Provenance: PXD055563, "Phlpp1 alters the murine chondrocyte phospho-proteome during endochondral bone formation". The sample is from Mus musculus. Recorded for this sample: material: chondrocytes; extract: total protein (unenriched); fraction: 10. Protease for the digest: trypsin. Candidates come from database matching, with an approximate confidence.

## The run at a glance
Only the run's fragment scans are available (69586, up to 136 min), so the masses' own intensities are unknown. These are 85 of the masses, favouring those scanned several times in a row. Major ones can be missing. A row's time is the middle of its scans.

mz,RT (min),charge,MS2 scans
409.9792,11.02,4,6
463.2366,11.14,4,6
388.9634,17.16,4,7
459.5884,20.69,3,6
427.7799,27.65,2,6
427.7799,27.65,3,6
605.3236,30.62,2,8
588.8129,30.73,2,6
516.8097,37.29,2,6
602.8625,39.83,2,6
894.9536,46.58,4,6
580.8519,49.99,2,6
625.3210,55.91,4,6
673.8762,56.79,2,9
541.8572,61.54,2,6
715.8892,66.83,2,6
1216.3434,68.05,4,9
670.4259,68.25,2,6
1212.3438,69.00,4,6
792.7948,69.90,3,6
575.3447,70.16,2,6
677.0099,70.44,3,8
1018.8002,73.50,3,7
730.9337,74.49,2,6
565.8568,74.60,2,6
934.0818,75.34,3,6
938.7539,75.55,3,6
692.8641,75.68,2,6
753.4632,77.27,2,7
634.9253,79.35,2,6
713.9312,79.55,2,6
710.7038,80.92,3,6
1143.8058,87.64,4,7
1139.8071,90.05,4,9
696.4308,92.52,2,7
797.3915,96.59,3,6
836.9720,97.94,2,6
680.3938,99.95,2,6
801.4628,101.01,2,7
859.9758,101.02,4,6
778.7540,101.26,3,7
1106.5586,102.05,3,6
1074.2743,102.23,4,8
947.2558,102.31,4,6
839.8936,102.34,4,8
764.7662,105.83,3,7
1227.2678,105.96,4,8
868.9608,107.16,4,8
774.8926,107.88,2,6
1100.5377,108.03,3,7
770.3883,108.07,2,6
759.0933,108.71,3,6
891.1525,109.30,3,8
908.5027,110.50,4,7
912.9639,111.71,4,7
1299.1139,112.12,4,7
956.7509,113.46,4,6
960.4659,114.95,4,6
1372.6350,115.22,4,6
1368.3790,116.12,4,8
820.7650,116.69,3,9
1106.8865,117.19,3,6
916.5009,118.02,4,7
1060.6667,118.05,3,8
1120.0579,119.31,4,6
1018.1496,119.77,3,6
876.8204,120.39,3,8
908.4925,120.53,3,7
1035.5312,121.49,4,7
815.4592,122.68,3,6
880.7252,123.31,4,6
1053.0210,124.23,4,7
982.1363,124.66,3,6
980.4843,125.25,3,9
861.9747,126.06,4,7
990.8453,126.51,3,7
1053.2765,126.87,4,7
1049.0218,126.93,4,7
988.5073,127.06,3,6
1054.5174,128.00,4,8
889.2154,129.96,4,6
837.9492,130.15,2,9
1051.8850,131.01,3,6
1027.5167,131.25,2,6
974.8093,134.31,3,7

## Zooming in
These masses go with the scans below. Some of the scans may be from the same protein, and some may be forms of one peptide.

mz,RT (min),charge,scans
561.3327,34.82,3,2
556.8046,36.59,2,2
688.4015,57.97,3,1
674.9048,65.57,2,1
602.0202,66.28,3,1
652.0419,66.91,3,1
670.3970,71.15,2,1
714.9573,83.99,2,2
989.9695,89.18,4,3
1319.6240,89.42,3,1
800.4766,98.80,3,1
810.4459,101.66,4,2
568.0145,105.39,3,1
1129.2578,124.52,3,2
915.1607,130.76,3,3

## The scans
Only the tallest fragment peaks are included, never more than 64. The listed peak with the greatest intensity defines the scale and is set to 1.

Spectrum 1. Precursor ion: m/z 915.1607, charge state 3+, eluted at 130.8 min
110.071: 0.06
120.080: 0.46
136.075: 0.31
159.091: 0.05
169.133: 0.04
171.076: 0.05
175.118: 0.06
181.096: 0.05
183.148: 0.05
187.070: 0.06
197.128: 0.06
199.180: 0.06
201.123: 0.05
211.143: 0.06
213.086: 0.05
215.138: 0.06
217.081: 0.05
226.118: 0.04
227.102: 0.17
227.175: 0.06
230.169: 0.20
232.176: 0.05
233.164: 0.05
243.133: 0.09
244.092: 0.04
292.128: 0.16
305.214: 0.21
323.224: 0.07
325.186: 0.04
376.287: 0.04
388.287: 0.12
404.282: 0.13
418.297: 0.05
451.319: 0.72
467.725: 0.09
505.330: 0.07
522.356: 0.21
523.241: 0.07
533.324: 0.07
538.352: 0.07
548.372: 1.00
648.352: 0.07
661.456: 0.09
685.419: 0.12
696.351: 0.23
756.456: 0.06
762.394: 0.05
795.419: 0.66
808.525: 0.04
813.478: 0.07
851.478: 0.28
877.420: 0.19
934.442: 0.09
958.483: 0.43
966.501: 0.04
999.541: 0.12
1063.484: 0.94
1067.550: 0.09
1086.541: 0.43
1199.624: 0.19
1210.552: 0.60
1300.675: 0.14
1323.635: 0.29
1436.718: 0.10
Interpretation: (tmtpro)-VEDNDGEFLLIEAADFLPK(tmtpro) (almost certain, 99%)
Source protein: Protein ecdysoneless homolog (Ecd, Q9CS74)
What each peak is: {"imm(F)": 120.08, "internal-LP-CO": 183.15, "internal-GE": 187.07, "internal-LL-CO": 199.18, "internal-LP": 211.14, "internal-IE-CO": 215.14, "internal-LL": 227.18, "internal-IE": 243.13, "intact tag": 305.21, "a1": 376.29, "b1": 404.28, "y1": 451.32, "a2": 505.33, "b2": 533.32, "y2": 548.37, "b3": 648.35, "y3": 661.46, "b4": 762.39, "y4": 808.53, "b5": 877.42, "b6": 934.44, "b7": 1063.48, "b8": 1210.55, "b9": 1323.64, "b10": 1436.72}

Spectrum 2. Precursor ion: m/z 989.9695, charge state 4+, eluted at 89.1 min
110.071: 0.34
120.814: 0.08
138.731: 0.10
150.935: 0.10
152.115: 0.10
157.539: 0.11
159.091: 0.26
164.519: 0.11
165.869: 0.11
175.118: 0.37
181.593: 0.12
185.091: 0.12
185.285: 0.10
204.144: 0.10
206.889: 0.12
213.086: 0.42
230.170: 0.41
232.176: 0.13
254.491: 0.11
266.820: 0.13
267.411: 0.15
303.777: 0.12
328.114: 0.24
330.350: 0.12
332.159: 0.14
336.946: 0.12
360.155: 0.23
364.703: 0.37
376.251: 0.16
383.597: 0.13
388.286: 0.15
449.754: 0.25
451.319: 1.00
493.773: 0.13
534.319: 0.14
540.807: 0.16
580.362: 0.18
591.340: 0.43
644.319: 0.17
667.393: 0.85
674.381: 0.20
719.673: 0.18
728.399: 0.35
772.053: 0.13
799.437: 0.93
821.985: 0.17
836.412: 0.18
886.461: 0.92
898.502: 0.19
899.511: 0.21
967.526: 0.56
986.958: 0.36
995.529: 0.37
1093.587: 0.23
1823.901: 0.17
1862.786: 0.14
Interpretation: (tmtpro)-ASAGHAVSITQDDGGADDWETDPDFVNDVSEK(tmtpro) (highly likely, 90%)
Source protein: Src substrate cortactin (Cttn, Q60598)
What each peak is: {"imm(H)": 110.07, "imm(W)": 159.09, "internal-DP-CO": 185.09, "internal-DP": 213.09, "internal-DPD": 328.11, "internal-PDF": 360.16, "b5 2+": 364.70, "b1": 376.25, "b7 2+": 449.75, "y1": 451.32, "b3": 534.32, "b9-H2O 2+": 540.81, "y2": 580.36, "b4": 591.34, "y3": 667.39, "b5": 728.40, "b6": 799.44, "b15 2+": 836.41, "b7": 898.50, "b7 13C": 899.51, "b8-H2O": 967.53, "b18 2+": 986.96, "y6": 995.53}

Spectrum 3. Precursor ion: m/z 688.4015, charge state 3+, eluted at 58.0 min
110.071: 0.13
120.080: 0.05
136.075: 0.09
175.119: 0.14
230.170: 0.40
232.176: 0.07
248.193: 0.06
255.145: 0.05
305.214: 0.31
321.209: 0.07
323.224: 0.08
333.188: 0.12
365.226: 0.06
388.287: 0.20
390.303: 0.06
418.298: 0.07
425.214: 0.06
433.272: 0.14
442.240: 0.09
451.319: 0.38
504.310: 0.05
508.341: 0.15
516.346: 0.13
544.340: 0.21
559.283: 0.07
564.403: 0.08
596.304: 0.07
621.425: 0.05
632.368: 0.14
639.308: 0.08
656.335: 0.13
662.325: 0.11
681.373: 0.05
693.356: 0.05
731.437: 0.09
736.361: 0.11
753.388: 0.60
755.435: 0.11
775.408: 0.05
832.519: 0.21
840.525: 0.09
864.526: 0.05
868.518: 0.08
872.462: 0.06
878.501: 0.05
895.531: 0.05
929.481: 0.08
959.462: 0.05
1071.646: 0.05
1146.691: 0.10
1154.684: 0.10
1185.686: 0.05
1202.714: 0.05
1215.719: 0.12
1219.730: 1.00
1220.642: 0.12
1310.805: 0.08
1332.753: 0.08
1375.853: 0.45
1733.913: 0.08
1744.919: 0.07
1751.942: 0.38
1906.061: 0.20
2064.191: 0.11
Interpretation: (tmtpro)-QAQVFK(tmtpro)PPPEGTR (almost certain, 99%)
Source protein: DEAH (Asp-Glu-Ala-His) box polypeptide 37 (Dhx37, Q6NZL1)
What each peak is: {"imm(F)": 120.08, "y1": 175.12, "intact tag": 305.21, "y3": 333.19, "b1": 433.27, "b2": 504.31, "y5": 559.28, "b3": 632.37, "y6-NH3": 639.31, "y6": 656.34, "b4": 731.44, "y7-NH3": 736.36, "y7": 753.39, "b5": 878.50, "y8": 1185.69, "b6": 1310.81, "y9": 1332.75}

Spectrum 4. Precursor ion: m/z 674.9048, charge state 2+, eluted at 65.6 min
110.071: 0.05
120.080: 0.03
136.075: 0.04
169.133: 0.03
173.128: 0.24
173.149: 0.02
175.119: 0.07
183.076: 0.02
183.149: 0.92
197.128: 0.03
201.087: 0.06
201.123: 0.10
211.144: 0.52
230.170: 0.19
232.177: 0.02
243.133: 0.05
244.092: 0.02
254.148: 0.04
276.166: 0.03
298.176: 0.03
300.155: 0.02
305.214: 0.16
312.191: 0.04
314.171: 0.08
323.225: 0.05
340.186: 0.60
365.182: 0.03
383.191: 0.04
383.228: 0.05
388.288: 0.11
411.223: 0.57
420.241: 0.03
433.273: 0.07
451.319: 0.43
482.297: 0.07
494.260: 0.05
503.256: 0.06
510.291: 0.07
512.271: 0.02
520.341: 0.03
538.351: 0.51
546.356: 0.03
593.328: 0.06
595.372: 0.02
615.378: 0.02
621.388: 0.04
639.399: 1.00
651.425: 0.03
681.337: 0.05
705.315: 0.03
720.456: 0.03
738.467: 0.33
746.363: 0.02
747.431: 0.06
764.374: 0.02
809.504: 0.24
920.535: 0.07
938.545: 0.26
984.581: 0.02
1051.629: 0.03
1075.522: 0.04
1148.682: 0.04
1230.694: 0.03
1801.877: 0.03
Interpretation: TVPIEAVTSK(tmtpro) (almost certain, 99%)
Source protein: Src substrate cortactin (Cttn, Q60598)
What each peak is: {"internal-VP-CO": 169.13, "a2": 173.13, "internal-EA-H2O": 183.08, "internal-PI-CO": 183.15, "internal-VP": 197.13, "internal-EA": 201.09, "b2": 201.12, "internal-PI": 211.14, "internal-IE": 243.13, "b3": 298.18, "internal-EAV": 300.16, "intact tag": 305.21, "internal-IEA": 314.17, "internal-PIE": 340.19, "internal-PIEA": 411.22, "y1": 451.32, "internal-PIEAV": 510.29, "y2-H2O": 520.34, "y2": 538.35, "b6-H2O": 593.33, "y9-H2O 2+": 615.38, "y3-H2O": 621.39, "y3": 639.40, "y4-H2O": 720.46, "y4": 738.47, "y5": 809.50, "y6-H2O": 920.54, "y6": 938.55, "y7": 1051.63, "y8": 1148.68}

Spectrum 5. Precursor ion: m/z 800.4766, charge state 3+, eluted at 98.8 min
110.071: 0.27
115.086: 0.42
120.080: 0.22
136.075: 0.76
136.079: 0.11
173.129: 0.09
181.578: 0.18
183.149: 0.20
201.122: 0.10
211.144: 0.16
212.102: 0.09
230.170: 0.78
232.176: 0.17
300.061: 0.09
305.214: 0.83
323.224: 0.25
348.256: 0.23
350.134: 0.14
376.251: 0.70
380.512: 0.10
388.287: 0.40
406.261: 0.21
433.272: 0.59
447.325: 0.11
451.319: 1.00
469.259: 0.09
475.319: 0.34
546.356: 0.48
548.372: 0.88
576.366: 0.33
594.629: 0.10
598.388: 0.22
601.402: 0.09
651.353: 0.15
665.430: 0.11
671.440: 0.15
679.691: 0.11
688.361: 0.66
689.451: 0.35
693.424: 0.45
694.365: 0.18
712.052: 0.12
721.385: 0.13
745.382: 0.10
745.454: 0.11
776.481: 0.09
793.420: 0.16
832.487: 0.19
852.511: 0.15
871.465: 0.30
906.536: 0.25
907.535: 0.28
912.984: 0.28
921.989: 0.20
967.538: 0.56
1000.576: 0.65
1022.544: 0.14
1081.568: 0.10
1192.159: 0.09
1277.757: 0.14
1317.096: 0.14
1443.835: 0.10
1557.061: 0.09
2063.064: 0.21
Interpretation: (tmtpro)-AVTLYDK(tmtpro)PASFFK(tmtpro) (almost certain, 99%)
Source protein: Chitobiosyldiphosphodolichol beta-mannosyltransferase (Alg1, Q921Q3)
What each peak is: {"imm(F)": 120.08, "imm(Y)": 136.08, "intact tag": 305.21, "a1": 348.26, "b1": 376.25, "a2": 447.33, "y1": 451.32, "b2": 475.32, "a3": 548.37, "b3": 576.37, "y2": 598.39, "internal-K(tmtpro)PA": 601.40, "b4-H2O": 671.44, "b4": 689.45, "y3": 745.45, "y4": 832.49, "b5": 852.51, "b6": 967.54, "y6": 1000.58}

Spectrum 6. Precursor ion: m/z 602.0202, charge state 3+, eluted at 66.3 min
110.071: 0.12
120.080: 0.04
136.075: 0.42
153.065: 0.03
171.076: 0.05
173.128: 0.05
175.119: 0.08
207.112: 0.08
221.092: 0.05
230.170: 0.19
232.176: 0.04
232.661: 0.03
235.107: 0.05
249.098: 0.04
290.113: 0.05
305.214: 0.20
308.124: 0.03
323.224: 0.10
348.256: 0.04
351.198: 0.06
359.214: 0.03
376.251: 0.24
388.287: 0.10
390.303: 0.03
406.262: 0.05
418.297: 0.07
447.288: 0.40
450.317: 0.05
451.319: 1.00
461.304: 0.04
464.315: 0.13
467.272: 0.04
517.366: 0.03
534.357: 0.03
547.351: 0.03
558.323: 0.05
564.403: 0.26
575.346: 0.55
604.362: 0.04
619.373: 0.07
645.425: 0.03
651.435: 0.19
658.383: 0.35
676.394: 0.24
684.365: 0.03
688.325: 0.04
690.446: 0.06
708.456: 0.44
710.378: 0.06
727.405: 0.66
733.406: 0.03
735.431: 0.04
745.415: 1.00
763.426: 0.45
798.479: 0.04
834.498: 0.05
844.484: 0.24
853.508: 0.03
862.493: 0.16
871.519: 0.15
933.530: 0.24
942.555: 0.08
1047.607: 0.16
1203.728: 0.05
Interpretation: no peptide assigned

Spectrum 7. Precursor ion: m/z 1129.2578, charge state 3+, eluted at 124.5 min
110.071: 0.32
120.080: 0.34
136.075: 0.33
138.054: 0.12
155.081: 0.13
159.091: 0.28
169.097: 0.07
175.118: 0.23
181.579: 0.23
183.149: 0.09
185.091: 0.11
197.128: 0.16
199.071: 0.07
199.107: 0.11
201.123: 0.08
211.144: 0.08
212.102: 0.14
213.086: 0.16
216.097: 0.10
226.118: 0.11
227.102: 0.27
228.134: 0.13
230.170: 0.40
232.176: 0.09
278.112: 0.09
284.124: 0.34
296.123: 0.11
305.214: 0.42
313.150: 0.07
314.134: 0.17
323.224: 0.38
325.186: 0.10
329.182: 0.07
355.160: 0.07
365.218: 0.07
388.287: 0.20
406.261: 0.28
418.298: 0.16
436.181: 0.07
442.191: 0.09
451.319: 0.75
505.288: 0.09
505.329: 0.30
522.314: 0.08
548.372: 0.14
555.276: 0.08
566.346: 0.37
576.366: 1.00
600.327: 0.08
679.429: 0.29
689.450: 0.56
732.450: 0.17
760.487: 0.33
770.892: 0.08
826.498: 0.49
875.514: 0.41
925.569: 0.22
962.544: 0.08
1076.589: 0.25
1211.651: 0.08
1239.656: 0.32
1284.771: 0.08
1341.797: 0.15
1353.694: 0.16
Interpretation: (tmtpro)-TVAIADSNYNWFYGPESQLVFLDK(tmtpro) (almost certain, 99%)
Source protein: Dermatan-sulfate epimerase (Dse, Q8BLI4)
What each peak is: {"imm(F)": 120.08, "imm(Y)": 136.08, "internal-GP": 155.08, "imm(W)": 159.09, "internal-PE-CO": 199.11, "internal-SQ": 216.10, "internal-PE": 227.10, "internal-NY": 278.11, "internal-GPE": 284.12, "internal-PES-H2O": 296.12, "intact tag": 305.21, "internal-PES": 314.13, "internal-SQL": 329.18, "b1": 406.26, "internal-PESQ": 442.19, "y1": 451.32, "b2": 505.33, "a3": 548.37, "internal-PESQL": 555.28, "y2": 566.35, "b3": 576.37, "y3": 679.43, "b4": 689.45, "b5": 760.49, "y4": 826.50, "b6": 875.51, "y5": 925.57, "b7": 962.54, "b8": 1076.59, "a9": 1211.65, "b9": 1239.66, "b10": 1353.69}

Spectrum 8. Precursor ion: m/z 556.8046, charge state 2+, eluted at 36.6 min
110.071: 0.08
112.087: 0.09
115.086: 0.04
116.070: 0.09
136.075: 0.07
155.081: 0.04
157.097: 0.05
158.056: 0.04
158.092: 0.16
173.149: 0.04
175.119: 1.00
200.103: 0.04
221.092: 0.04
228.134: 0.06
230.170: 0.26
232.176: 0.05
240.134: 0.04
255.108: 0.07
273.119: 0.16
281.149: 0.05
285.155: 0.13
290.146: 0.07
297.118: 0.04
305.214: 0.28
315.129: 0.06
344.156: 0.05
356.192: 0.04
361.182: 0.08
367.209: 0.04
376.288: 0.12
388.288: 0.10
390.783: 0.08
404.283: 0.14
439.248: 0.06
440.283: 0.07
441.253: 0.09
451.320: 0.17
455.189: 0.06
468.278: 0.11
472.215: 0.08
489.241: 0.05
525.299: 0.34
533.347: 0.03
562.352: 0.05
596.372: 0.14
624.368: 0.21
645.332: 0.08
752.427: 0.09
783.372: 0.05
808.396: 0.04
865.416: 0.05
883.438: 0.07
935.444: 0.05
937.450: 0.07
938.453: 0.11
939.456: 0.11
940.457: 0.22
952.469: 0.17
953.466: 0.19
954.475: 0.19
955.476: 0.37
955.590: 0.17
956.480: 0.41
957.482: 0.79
Interpretation: (tmtpro)-YGVQADR (almost certain, 99%)
Source protein: Src substrate cortactin (Cttn, Q60598)
What each peak is: {"imm(R-NH3)": 112.09, "imm(Y)": 136.08, "y1-NH3": 158.09, "y1": 175.12, "y2-NH3": 273.12, "internal-GVQ": 285.16, "y2": 290.15, "intact tag": 305.21, "internal-QAD": 315.13, "y3-NH3": 344.16, "internal-GVQA": 356.19, "y3": 361.18, "a1": 440.28, "b1": 468.28, "y4-NH3": 472.22, "y4": 489.24, "b2": 525.30, "a3": 596.37, "b3": 624.37, "y6": 645.33, "b4": 752.43}

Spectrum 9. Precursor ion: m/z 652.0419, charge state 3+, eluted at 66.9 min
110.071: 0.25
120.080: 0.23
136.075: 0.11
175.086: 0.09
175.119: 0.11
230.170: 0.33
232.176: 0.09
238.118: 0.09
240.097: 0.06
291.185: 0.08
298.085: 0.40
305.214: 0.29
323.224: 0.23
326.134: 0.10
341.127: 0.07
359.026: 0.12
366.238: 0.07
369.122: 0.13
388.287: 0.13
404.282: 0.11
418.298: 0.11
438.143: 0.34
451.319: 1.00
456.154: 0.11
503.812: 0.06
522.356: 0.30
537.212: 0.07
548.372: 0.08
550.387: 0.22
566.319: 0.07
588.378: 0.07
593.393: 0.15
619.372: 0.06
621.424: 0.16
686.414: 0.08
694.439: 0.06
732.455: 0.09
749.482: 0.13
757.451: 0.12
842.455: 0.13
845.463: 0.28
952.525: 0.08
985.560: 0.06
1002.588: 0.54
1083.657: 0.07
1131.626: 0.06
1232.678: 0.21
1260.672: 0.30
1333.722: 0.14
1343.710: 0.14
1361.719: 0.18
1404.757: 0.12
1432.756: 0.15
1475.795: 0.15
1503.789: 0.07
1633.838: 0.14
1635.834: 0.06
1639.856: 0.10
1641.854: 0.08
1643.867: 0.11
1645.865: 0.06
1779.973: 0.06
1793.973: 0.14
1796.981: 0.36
Interpretation: (tmtpro)-LREALDEETAAK(tmtpro) (almost certain, 99%)
Source protein: Rab GTPase-binding effector protein 2 (Rabep2, Q91WG2)
What each peak is: {"intact tag": 305.21, "b1": 418.30, "y1": 451.32, "y2": 522.36, "b7 2+": 566.32, "y3": 593.39, "b3-NH3": 686.41, "y4": 694.44, "b4-NH3": 757.45, "y6": 952.53, "b6-NH3": 985.56, "b6": 1002.59, "b7": 1131.63, "a8": 1232.68, "b8": 1260.67, "a9": 1333.72, "b9-H2O": 1343.71, "b9": 1361.72, "a10": 1404.76, "b10": 1432.76, "a11": 1475.80, "b11": 1503.79}

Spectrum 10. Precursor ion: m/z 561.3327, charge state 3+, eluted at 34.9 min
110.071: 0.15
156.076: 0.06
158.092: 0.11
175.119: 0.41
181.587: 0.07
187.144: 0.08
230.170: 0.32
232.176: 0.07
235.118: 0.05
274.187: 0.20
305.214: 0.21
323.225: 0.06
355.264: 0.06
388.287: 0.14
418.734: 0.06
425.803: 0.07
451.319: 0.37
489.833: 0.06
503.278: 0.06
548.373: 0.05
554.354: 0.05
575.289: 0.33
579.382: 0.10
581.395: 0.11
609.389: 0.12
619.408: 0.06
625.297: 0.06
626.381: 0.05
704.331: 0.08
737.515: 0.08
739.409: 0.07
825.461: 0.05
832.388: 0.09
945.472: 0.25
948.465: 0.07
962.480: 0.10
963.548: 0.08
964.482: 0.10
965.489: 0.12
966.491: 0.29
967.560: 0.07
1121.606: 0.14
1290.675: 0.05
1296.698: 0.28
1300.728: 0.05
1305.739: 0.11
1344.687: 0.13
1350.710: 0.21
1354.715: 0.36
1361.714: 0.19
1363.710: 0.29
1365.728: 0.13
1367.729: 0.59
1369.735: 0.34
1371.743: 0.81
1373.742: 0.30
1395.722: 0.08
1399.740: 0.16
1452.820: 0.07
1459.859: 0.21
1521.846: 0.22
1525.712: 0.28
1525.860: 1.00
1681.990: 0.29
Interpretation: (tmtpro)-K(tmtpro)LQESGQQR (highly likely, 90%)
Source protein: Chitobiosyldiphosphodolichol beta-mannosyltransferase (Alg1, Q921Q3)
What each peak is: {"y1-NH3": 158.09, "y1": 175.12, "intact tag": 305.21, "b2 2+": 425.80, "b3 2+": 489.83, "b4 2+": 554.35, "y5": 575.29, "b6 2+": 626.38, "y6": 704.33, "b1": 737.52, "y7": 832.39, "y8": 945.47, "precursor": 1681.99}

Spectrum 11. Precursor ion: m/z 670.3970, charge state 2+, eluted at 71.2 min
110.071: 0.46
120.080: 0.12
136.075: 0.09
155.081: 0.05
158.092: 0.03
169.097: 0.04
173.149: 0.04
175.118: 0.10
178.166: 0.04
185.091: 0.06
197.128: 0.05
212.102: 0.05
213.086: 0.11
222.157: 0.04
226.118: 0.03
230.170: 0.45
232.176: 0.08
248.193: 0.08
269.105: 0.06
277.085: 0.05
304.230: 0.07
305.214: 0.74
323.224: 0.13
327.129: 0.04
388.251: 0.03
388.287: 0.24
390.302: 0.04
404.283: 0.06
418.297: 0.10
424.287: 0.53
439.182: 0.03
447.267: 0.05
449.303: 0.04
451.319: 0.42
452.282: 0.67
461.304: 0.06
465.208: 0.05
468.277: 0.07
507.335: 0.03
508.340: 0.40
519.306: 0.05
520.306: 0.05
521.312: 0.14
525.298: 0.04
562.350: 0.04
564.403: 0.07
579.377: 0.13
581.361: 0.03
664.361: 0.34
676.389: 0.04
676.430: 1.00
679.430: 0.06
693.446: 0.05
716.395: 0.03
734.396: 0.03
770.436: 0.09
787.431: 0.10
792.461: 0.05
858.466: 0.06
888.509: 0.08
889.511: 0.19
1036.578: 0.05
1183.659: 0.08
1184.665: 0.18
Interpretation: (tmtpro)-FPDPAGK(tmtpro) (highly likely, 95%)
Source protein: Chitobiosyldiphosphodolichol beta-mannosyltransferase (Alg1, Q921Q3)
What each peak is: {"imm(F)": 120.08, "internal-PA": 169.10, "internal-PD-CO": 185.09, "internal-PD": 213.09, "internal-PAG": 226.12, "intact tag": 305.21, "a1": 424.29, "y1": 451.32, "b1": 452.28, "y2": 508.34, "y3-NH3": 562.35, "y3": 579.38, "b3": 664.36, "y4": 676.43, "y6": 888.51}

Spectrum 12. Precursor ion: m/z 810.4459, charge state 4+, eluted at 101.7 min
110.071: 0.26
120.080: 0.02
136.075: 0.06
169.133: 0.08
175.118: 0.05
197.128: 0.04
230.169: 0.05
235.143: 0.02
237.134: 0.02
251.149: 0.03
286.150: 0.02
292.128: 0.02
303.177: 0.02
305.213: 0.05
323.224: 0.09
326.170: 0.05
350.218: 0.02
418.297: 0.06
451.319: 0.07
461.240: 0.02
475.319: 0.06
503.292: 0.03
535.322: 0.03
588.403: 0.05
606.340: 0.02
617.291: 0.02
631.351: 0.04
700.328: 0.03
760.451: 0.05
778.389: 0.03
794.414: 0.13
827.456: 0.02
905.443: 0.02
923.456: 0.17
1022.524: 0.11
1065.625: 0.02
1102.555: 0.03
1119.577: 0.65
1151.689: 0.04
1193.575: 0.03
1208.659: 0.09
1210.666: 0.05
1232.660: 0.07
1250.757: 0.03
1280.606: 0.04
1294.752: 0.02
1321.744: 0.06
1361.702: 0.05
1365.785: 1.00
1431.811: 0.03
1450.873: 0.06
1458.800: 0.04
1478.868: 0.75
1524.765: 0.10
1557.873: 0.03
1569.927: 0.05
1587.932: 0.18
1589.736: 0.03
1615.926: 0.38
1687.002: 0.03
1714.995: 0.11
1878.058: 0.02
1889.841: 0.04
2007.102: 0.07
Interpretation: unassigned

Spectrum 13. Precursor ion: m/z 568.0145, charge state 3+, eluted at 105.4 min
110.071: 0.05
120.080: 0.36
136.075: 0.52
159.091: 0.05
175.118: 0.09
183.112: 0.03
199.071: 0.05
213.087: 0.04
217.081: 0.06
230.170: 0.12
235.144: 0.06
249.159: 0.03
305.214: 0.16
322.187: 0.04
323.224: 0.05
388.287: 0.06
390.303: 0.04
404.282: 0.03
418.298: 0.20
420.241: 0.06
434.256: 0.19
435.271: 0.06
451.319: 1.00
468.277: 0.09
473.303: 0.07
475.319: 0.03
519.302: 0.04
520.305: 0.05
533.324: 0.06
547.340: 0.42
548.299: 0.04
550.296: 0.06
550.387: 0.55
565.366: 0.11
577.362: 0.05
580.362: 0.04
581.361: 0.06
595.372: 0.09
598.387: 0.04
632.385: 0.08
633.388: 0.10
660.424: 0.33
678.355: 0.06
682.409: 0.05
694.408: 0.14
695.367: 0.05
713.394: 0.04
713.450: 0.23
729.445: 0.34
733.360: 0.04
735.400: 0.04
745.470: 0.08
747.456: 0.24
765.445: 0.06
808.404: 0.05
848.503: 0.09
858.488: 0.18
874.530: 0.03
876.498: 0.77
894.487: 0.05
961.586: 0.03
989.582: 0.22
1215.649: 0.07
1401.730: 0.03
Interpretation: (tmtpro)-ELLSELYVK(tmtpro) (almost certain, 99%)
Source protein: Phosphorylase b kinase regulatory subunit alpha, skeletal muscle isoform (Phka1, P18826)
What each peak is: {"imm(Y)": 136.08, "internal-SE-H2O": 199.07, "internal-SE": 217.08, "intact tag": 305.21, "b1": 434.26, "y1": 451.32, "b2": 547.34, "y2": 550.39, "b3": 660.42, "y3": 713.45, "b4-H2O": 729.45, "b4": 747.46, "a5": 848.50, "b5-H2O": 858.49, "b5": 876.50, "a6": 961.59, "b6": 989.58}

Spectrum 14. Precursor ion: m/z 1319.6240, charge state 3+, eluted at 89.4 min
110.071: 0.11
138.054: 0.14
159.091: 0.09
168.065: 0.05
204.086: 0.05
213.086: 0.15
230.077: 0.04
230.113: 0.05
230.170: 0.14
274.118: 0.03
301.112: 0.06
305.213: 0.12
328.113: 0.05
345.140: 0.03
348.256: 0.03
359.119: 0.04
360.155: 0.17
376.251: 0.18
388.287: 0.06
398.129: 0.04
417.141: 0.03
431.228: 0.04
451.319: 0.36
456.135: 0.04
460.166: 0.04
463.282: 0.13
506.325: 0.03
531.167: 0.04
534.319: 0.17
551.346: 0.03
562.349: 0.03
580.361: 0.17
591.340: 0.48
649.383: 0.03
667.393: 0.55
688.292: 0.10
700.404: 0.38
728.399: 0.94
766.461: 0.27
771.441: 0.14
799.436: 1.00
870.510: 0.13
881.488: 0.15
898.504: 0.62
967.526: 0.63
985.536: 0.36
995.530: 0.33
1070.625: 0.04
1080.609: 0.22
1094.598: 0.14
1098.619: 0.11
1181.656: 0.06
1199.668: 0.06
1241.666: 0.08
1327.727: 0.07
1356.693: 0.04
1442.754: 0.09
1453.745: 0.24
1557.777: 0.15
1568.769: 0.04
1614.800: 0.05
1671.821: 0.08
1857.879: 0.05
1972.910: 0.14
Same neutral mass as scan 2, in a different charge state and at about the same time. The peaks in common include that scan's b4, b5, b6, b7, y1, y2, y3 and y6.
Interpretation: (tmtpro)-ASAGHAVSITQDDGGADDWETDPDFVNDVSEK(tmtpro) (almost certain, 99%)
Source protein: Src substrate cortactin (Cttn, Q60598)
What each peak is: {"imm(H)": 110.07, "imm(W)": 159.09, "internal-DP": 213.09, "internal-ND": 230.08, "internal-TQ": 230.11, "internal-DGGA": 301.11, "intact tag": 305.21, "internal-DPD": 328.11, "internal-TQD": 345.14, "a1": 348.26, "internal-QDD": 359.12, "internal-PDF": 360.16, "b1": 376.25, "internal-DDW": 417.14, "y1": 451.32, "internal-TQDD": 460.17, "b2": 463.28, "a3": 506.33, "b3": 534.32, "y2-H2O": 562.35, "y2": 580.36, "b4": 591.34, "y3-H2O": 649.38, "y3": 667.39, "internal-PDFVND": 688.29, "a5": 700.40, "b5": 728.40, "y4": 766.46, "a6": 771.44, "b6": 799.44, "a7": 870.51, "y5": 881.49, "b7": 898.50, "b8-H2O": 967.53, "b8": 985.54, "y6": 995.53, "a9": 1070.63, "b9-H2O": 1080.61, "y7": 1094.60, "b9": 1098.62, "b10-H2O": 1181.66, "b10": 1199.67, "y8": 1241.67, "b11": 1327.73, "y9": 1356.69, "b12": 1442.75, "y10": 1453.75, "b13": 1557.78, "y11": 1568.77, "b14": 1614.80, "b15": 1671.82, "b17": 1857.88, "b18": 1972.91}

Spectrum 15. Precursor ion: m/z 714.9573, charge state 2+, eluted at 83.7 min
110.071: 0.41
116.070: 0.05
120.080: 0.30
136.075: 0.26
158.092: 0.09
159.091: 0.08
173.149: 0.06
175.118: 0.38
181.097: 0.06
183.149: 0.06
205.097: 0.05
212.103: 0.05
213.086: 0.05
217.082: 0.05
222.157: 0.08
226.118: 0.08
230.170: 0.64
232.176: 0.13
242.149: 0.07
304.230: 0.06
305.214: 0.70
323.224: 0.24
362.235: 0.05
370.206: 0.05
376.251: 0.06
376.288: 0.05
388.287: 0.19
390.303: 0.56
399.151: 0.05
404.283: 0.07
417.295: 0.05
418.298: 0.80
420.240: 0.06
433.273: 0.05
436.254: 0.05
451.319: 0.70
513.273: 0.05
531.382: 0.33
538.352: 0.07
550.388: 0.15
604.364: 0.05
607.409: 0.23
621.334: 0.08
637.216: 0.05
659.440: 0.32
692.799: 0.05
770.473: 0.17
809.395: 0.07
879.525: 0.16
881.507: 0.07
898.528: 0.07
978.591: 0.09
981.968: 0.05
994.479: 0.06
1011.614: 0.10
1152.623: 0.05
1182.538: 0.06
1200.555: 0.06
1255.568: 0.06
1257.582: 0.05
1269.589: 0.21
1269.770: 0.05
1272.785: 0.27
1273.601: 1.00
Interpretation: (tmtpro)-ILQYGVK(tmtpro) (almost certain, 99%)
Source protein: Chitobiosyldiphosphodolichol beta-mannosyltransferase (Alg1, Q921Q3)
What each peak is: {"imm(Y)": 136.08, "intact tag": 305.21, "a1": 390.30, "b1": 418.30, "y1": 451.32, "b2": 531.38, "y2": 550.39, "y3": 607.41, "b3": 659.44, "y4": 770.47, "b5": 879.53, "y5-NH3": 881.51, "y5": 898.53, "b6": 978.59, "y6": 1011.61}

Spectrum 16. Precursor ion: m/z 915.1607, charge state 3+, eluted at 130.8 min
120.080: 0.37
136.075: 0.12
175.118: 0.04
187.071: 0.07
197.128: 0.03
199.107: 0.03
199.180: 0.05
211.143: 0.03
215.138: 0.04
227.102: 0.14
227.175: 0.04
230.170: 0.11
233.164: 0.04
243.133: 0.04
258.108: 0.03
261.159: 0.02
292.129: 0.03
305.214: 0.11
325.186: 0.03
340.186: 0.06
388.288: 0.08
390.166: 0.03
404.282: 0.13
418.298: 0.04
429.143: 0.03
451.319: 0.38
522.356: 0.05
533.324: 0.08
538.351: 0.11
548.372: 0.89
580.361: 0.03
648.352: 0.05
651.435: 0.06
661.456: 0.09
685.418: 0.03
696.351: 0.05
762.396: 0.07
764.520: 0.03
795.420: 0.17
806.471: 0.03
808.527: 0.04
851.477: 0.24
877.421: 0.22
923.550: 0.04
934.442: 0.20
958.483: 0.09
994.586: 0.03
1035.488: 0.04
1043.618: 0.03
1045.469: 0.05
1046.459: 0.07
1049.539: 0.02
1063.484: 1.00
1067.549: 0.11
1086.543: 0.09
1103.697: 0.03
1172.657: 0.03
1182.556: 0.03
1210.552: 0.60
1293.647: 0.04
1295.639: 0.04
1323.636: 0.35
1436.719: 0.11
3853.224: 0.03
Same precursor as scan 1 and at about the same time. The peaks in common include scan 1's b7, b8, b9, b10, y1, y2, y3 and y4.
Interpretation: (tmtpro)-VEDNDGEFLLIEAADFLPK(tmtpro) (almost certain, 99%)
Source protein: Protein ecdysoneless homolog (Ecd, Q9CS74)
What each peak is: {"imm(F)": 120.08, "internal-GE": 187.07, "internal-LL-CO": 199.18, "internal-LP": 211.14, "internal-IE-CO": 215.14, "internal-LL": 227.18, "internal-FL-CO": 233.16, "internal-IE": 243.13, "internal-AAD": 258.11, "internal-FL": 261.16, "intact tag": 305.21, "b1": 404.28, "y1": 451.32, "b2": 533.32, "y2": 548.37, "b3": 648.35, "y3": 661.46, "b4": 762.40, "y4": 808.53, "b5": 877.42, "y5": 923.55, "b6": 934.44, "y6": 994.59, "a7": 1035.49, "b7-H2O": 1045.47, "b7-NH3": 1046.46, "b7": 1063.48, "a8": 1182.56, "b8": 1210.55, "a9": 1295.64, "b9": 1323.64, "b10": 1436.72}

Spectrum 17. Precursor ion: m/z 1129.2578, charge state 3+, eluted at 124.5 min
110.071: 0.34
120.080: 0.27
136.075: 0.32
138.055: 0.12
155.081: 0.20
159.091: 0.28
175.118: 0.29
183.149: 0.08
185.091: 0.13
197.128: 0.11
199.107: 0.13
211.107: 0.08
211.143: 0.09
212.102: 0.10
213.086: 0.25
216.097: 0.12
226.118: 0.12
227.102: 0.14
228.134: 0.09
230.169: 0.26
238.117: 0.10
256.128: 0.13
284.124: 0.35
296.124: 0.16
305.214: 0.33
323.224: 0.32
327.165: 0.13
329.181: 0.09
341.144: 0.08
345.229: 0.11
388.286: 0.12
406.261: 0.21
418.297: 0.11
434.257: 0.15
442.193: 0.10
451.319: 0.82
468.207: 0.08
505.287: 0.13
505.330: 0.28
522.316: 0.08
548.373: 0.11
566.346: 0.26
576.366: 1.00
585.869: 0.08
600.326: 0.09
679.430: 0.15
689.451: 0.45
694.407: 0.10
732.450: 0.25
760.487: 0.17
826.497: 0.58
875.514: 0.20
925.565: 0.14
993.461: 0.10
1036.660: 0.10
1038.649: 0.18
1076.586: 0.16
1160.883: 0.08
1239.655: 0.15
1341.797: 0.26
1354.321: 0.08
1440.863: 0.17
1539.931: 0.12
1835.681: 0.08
Same precursor as scan 7 and at about the same time. Recurring here: scan 7's b6, b8, b9, y1, y2, y3, y4 and y5.
Interpretation: (tmtpro)-TVAIADSNYNWFYGPESQLVFLDK(tmtpro) (almost certain, 99%)
Source protein: Dermatan-sulfate epimerase (Dse, Q8BLI4)
What each peak is: {"imm(F)": 120.08, "imm(Y)": 136.08, "internal-GP": 155.08, "imm(W)": 159.09, "internal-PE-CO": 199.11, "internal-SQ": 216.10, "internal-PE": 227.10, "internal-GPE": 284.12, "intact tag": 305.21, "internal-SQL": 329.18, "b1": 406.26, "internal-PESQ": 442.19, "y1": 451.32, "b2": 505.33, "a3": 548.37, "y2": 566.35, "b3": 576.37, "y3": 679.43, "b4": 689.45, "b5": 760.49, "y4": 826.50, "b6": 875.51, "y5": 925.57, "y6": 1038.65, "b8": 1076.59, "b9": 1239.66}

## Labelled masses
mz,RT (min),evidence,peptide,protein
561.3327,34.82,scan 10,(tmtpro)-K(tmtpro)LQESGQQR,Alg1
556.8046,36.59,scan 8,(tmtpro)-YGVQADR,Cttn
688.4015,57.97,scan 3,(tmtpro)-QAQVFK(tmtpro)PPPEGTR,Dhx37
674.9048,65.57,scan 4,TVPIEAVTSK(tmtpro),Cttn
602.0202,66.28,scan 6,unknown,-
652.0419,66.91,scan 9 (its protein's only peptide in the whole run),(tmtpro)-LREALDEETAAK(tmtpro),Rabep2 (rests on one peptide)
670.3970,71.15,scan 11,(tmtpro)-FPDPAGK(tmtpro),Alg1
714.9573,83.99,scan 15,(tmtpro)-ILQYGVK(tmtpro),Alg1
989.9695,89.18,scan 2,(tmtpro)-ASAGHAVSITQDDGGADDWETDPDFVNDVSEK(tmtpro),Cttn
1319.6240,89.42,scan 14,(tmtpro)-ASAGHAVSITQDDGGADDWETDPDFVNDVSEK(tmtpro),Cttn
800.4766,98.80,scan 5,(tmtpro)-AVTLYDK(tmtpro)PASFFK(tmtpro),Alg1
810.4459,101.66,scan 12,unknown,-
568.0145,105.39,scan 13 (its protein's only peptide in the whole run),(tmtpro)-ELLSELYVK(tmtpro),Phka1 (rests on one peptide)
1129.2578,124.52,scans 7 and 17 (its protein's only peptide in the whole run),(tmtpro)-TVAIADSNYNWFYGPESQLVFLDK(tmtpro),Dse (rests on one peptide)
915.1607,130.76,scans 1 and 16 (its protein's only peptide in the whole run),(tmtpro)-VEDNDGEFLLIEAADFLPK(tmtpro),Ecd (rests on one peptide)

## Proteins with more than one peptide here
- Scans 2, 4, 8 and 14: 3 peptides of Src substrate cortactin (Cttn, Q60598). These scans cover residues 4-35, 162-168 and 337-346 of its 546 residues.
- Scans 5, 10, 11 and 15: 4 peptides of Chitobiosyldiphosphodolichol beta-mannosyltransferase (Alg1, Q921Q3). These scans cover residues 100-106, 211-223, 427-433 and 440-448 of its 482 residues.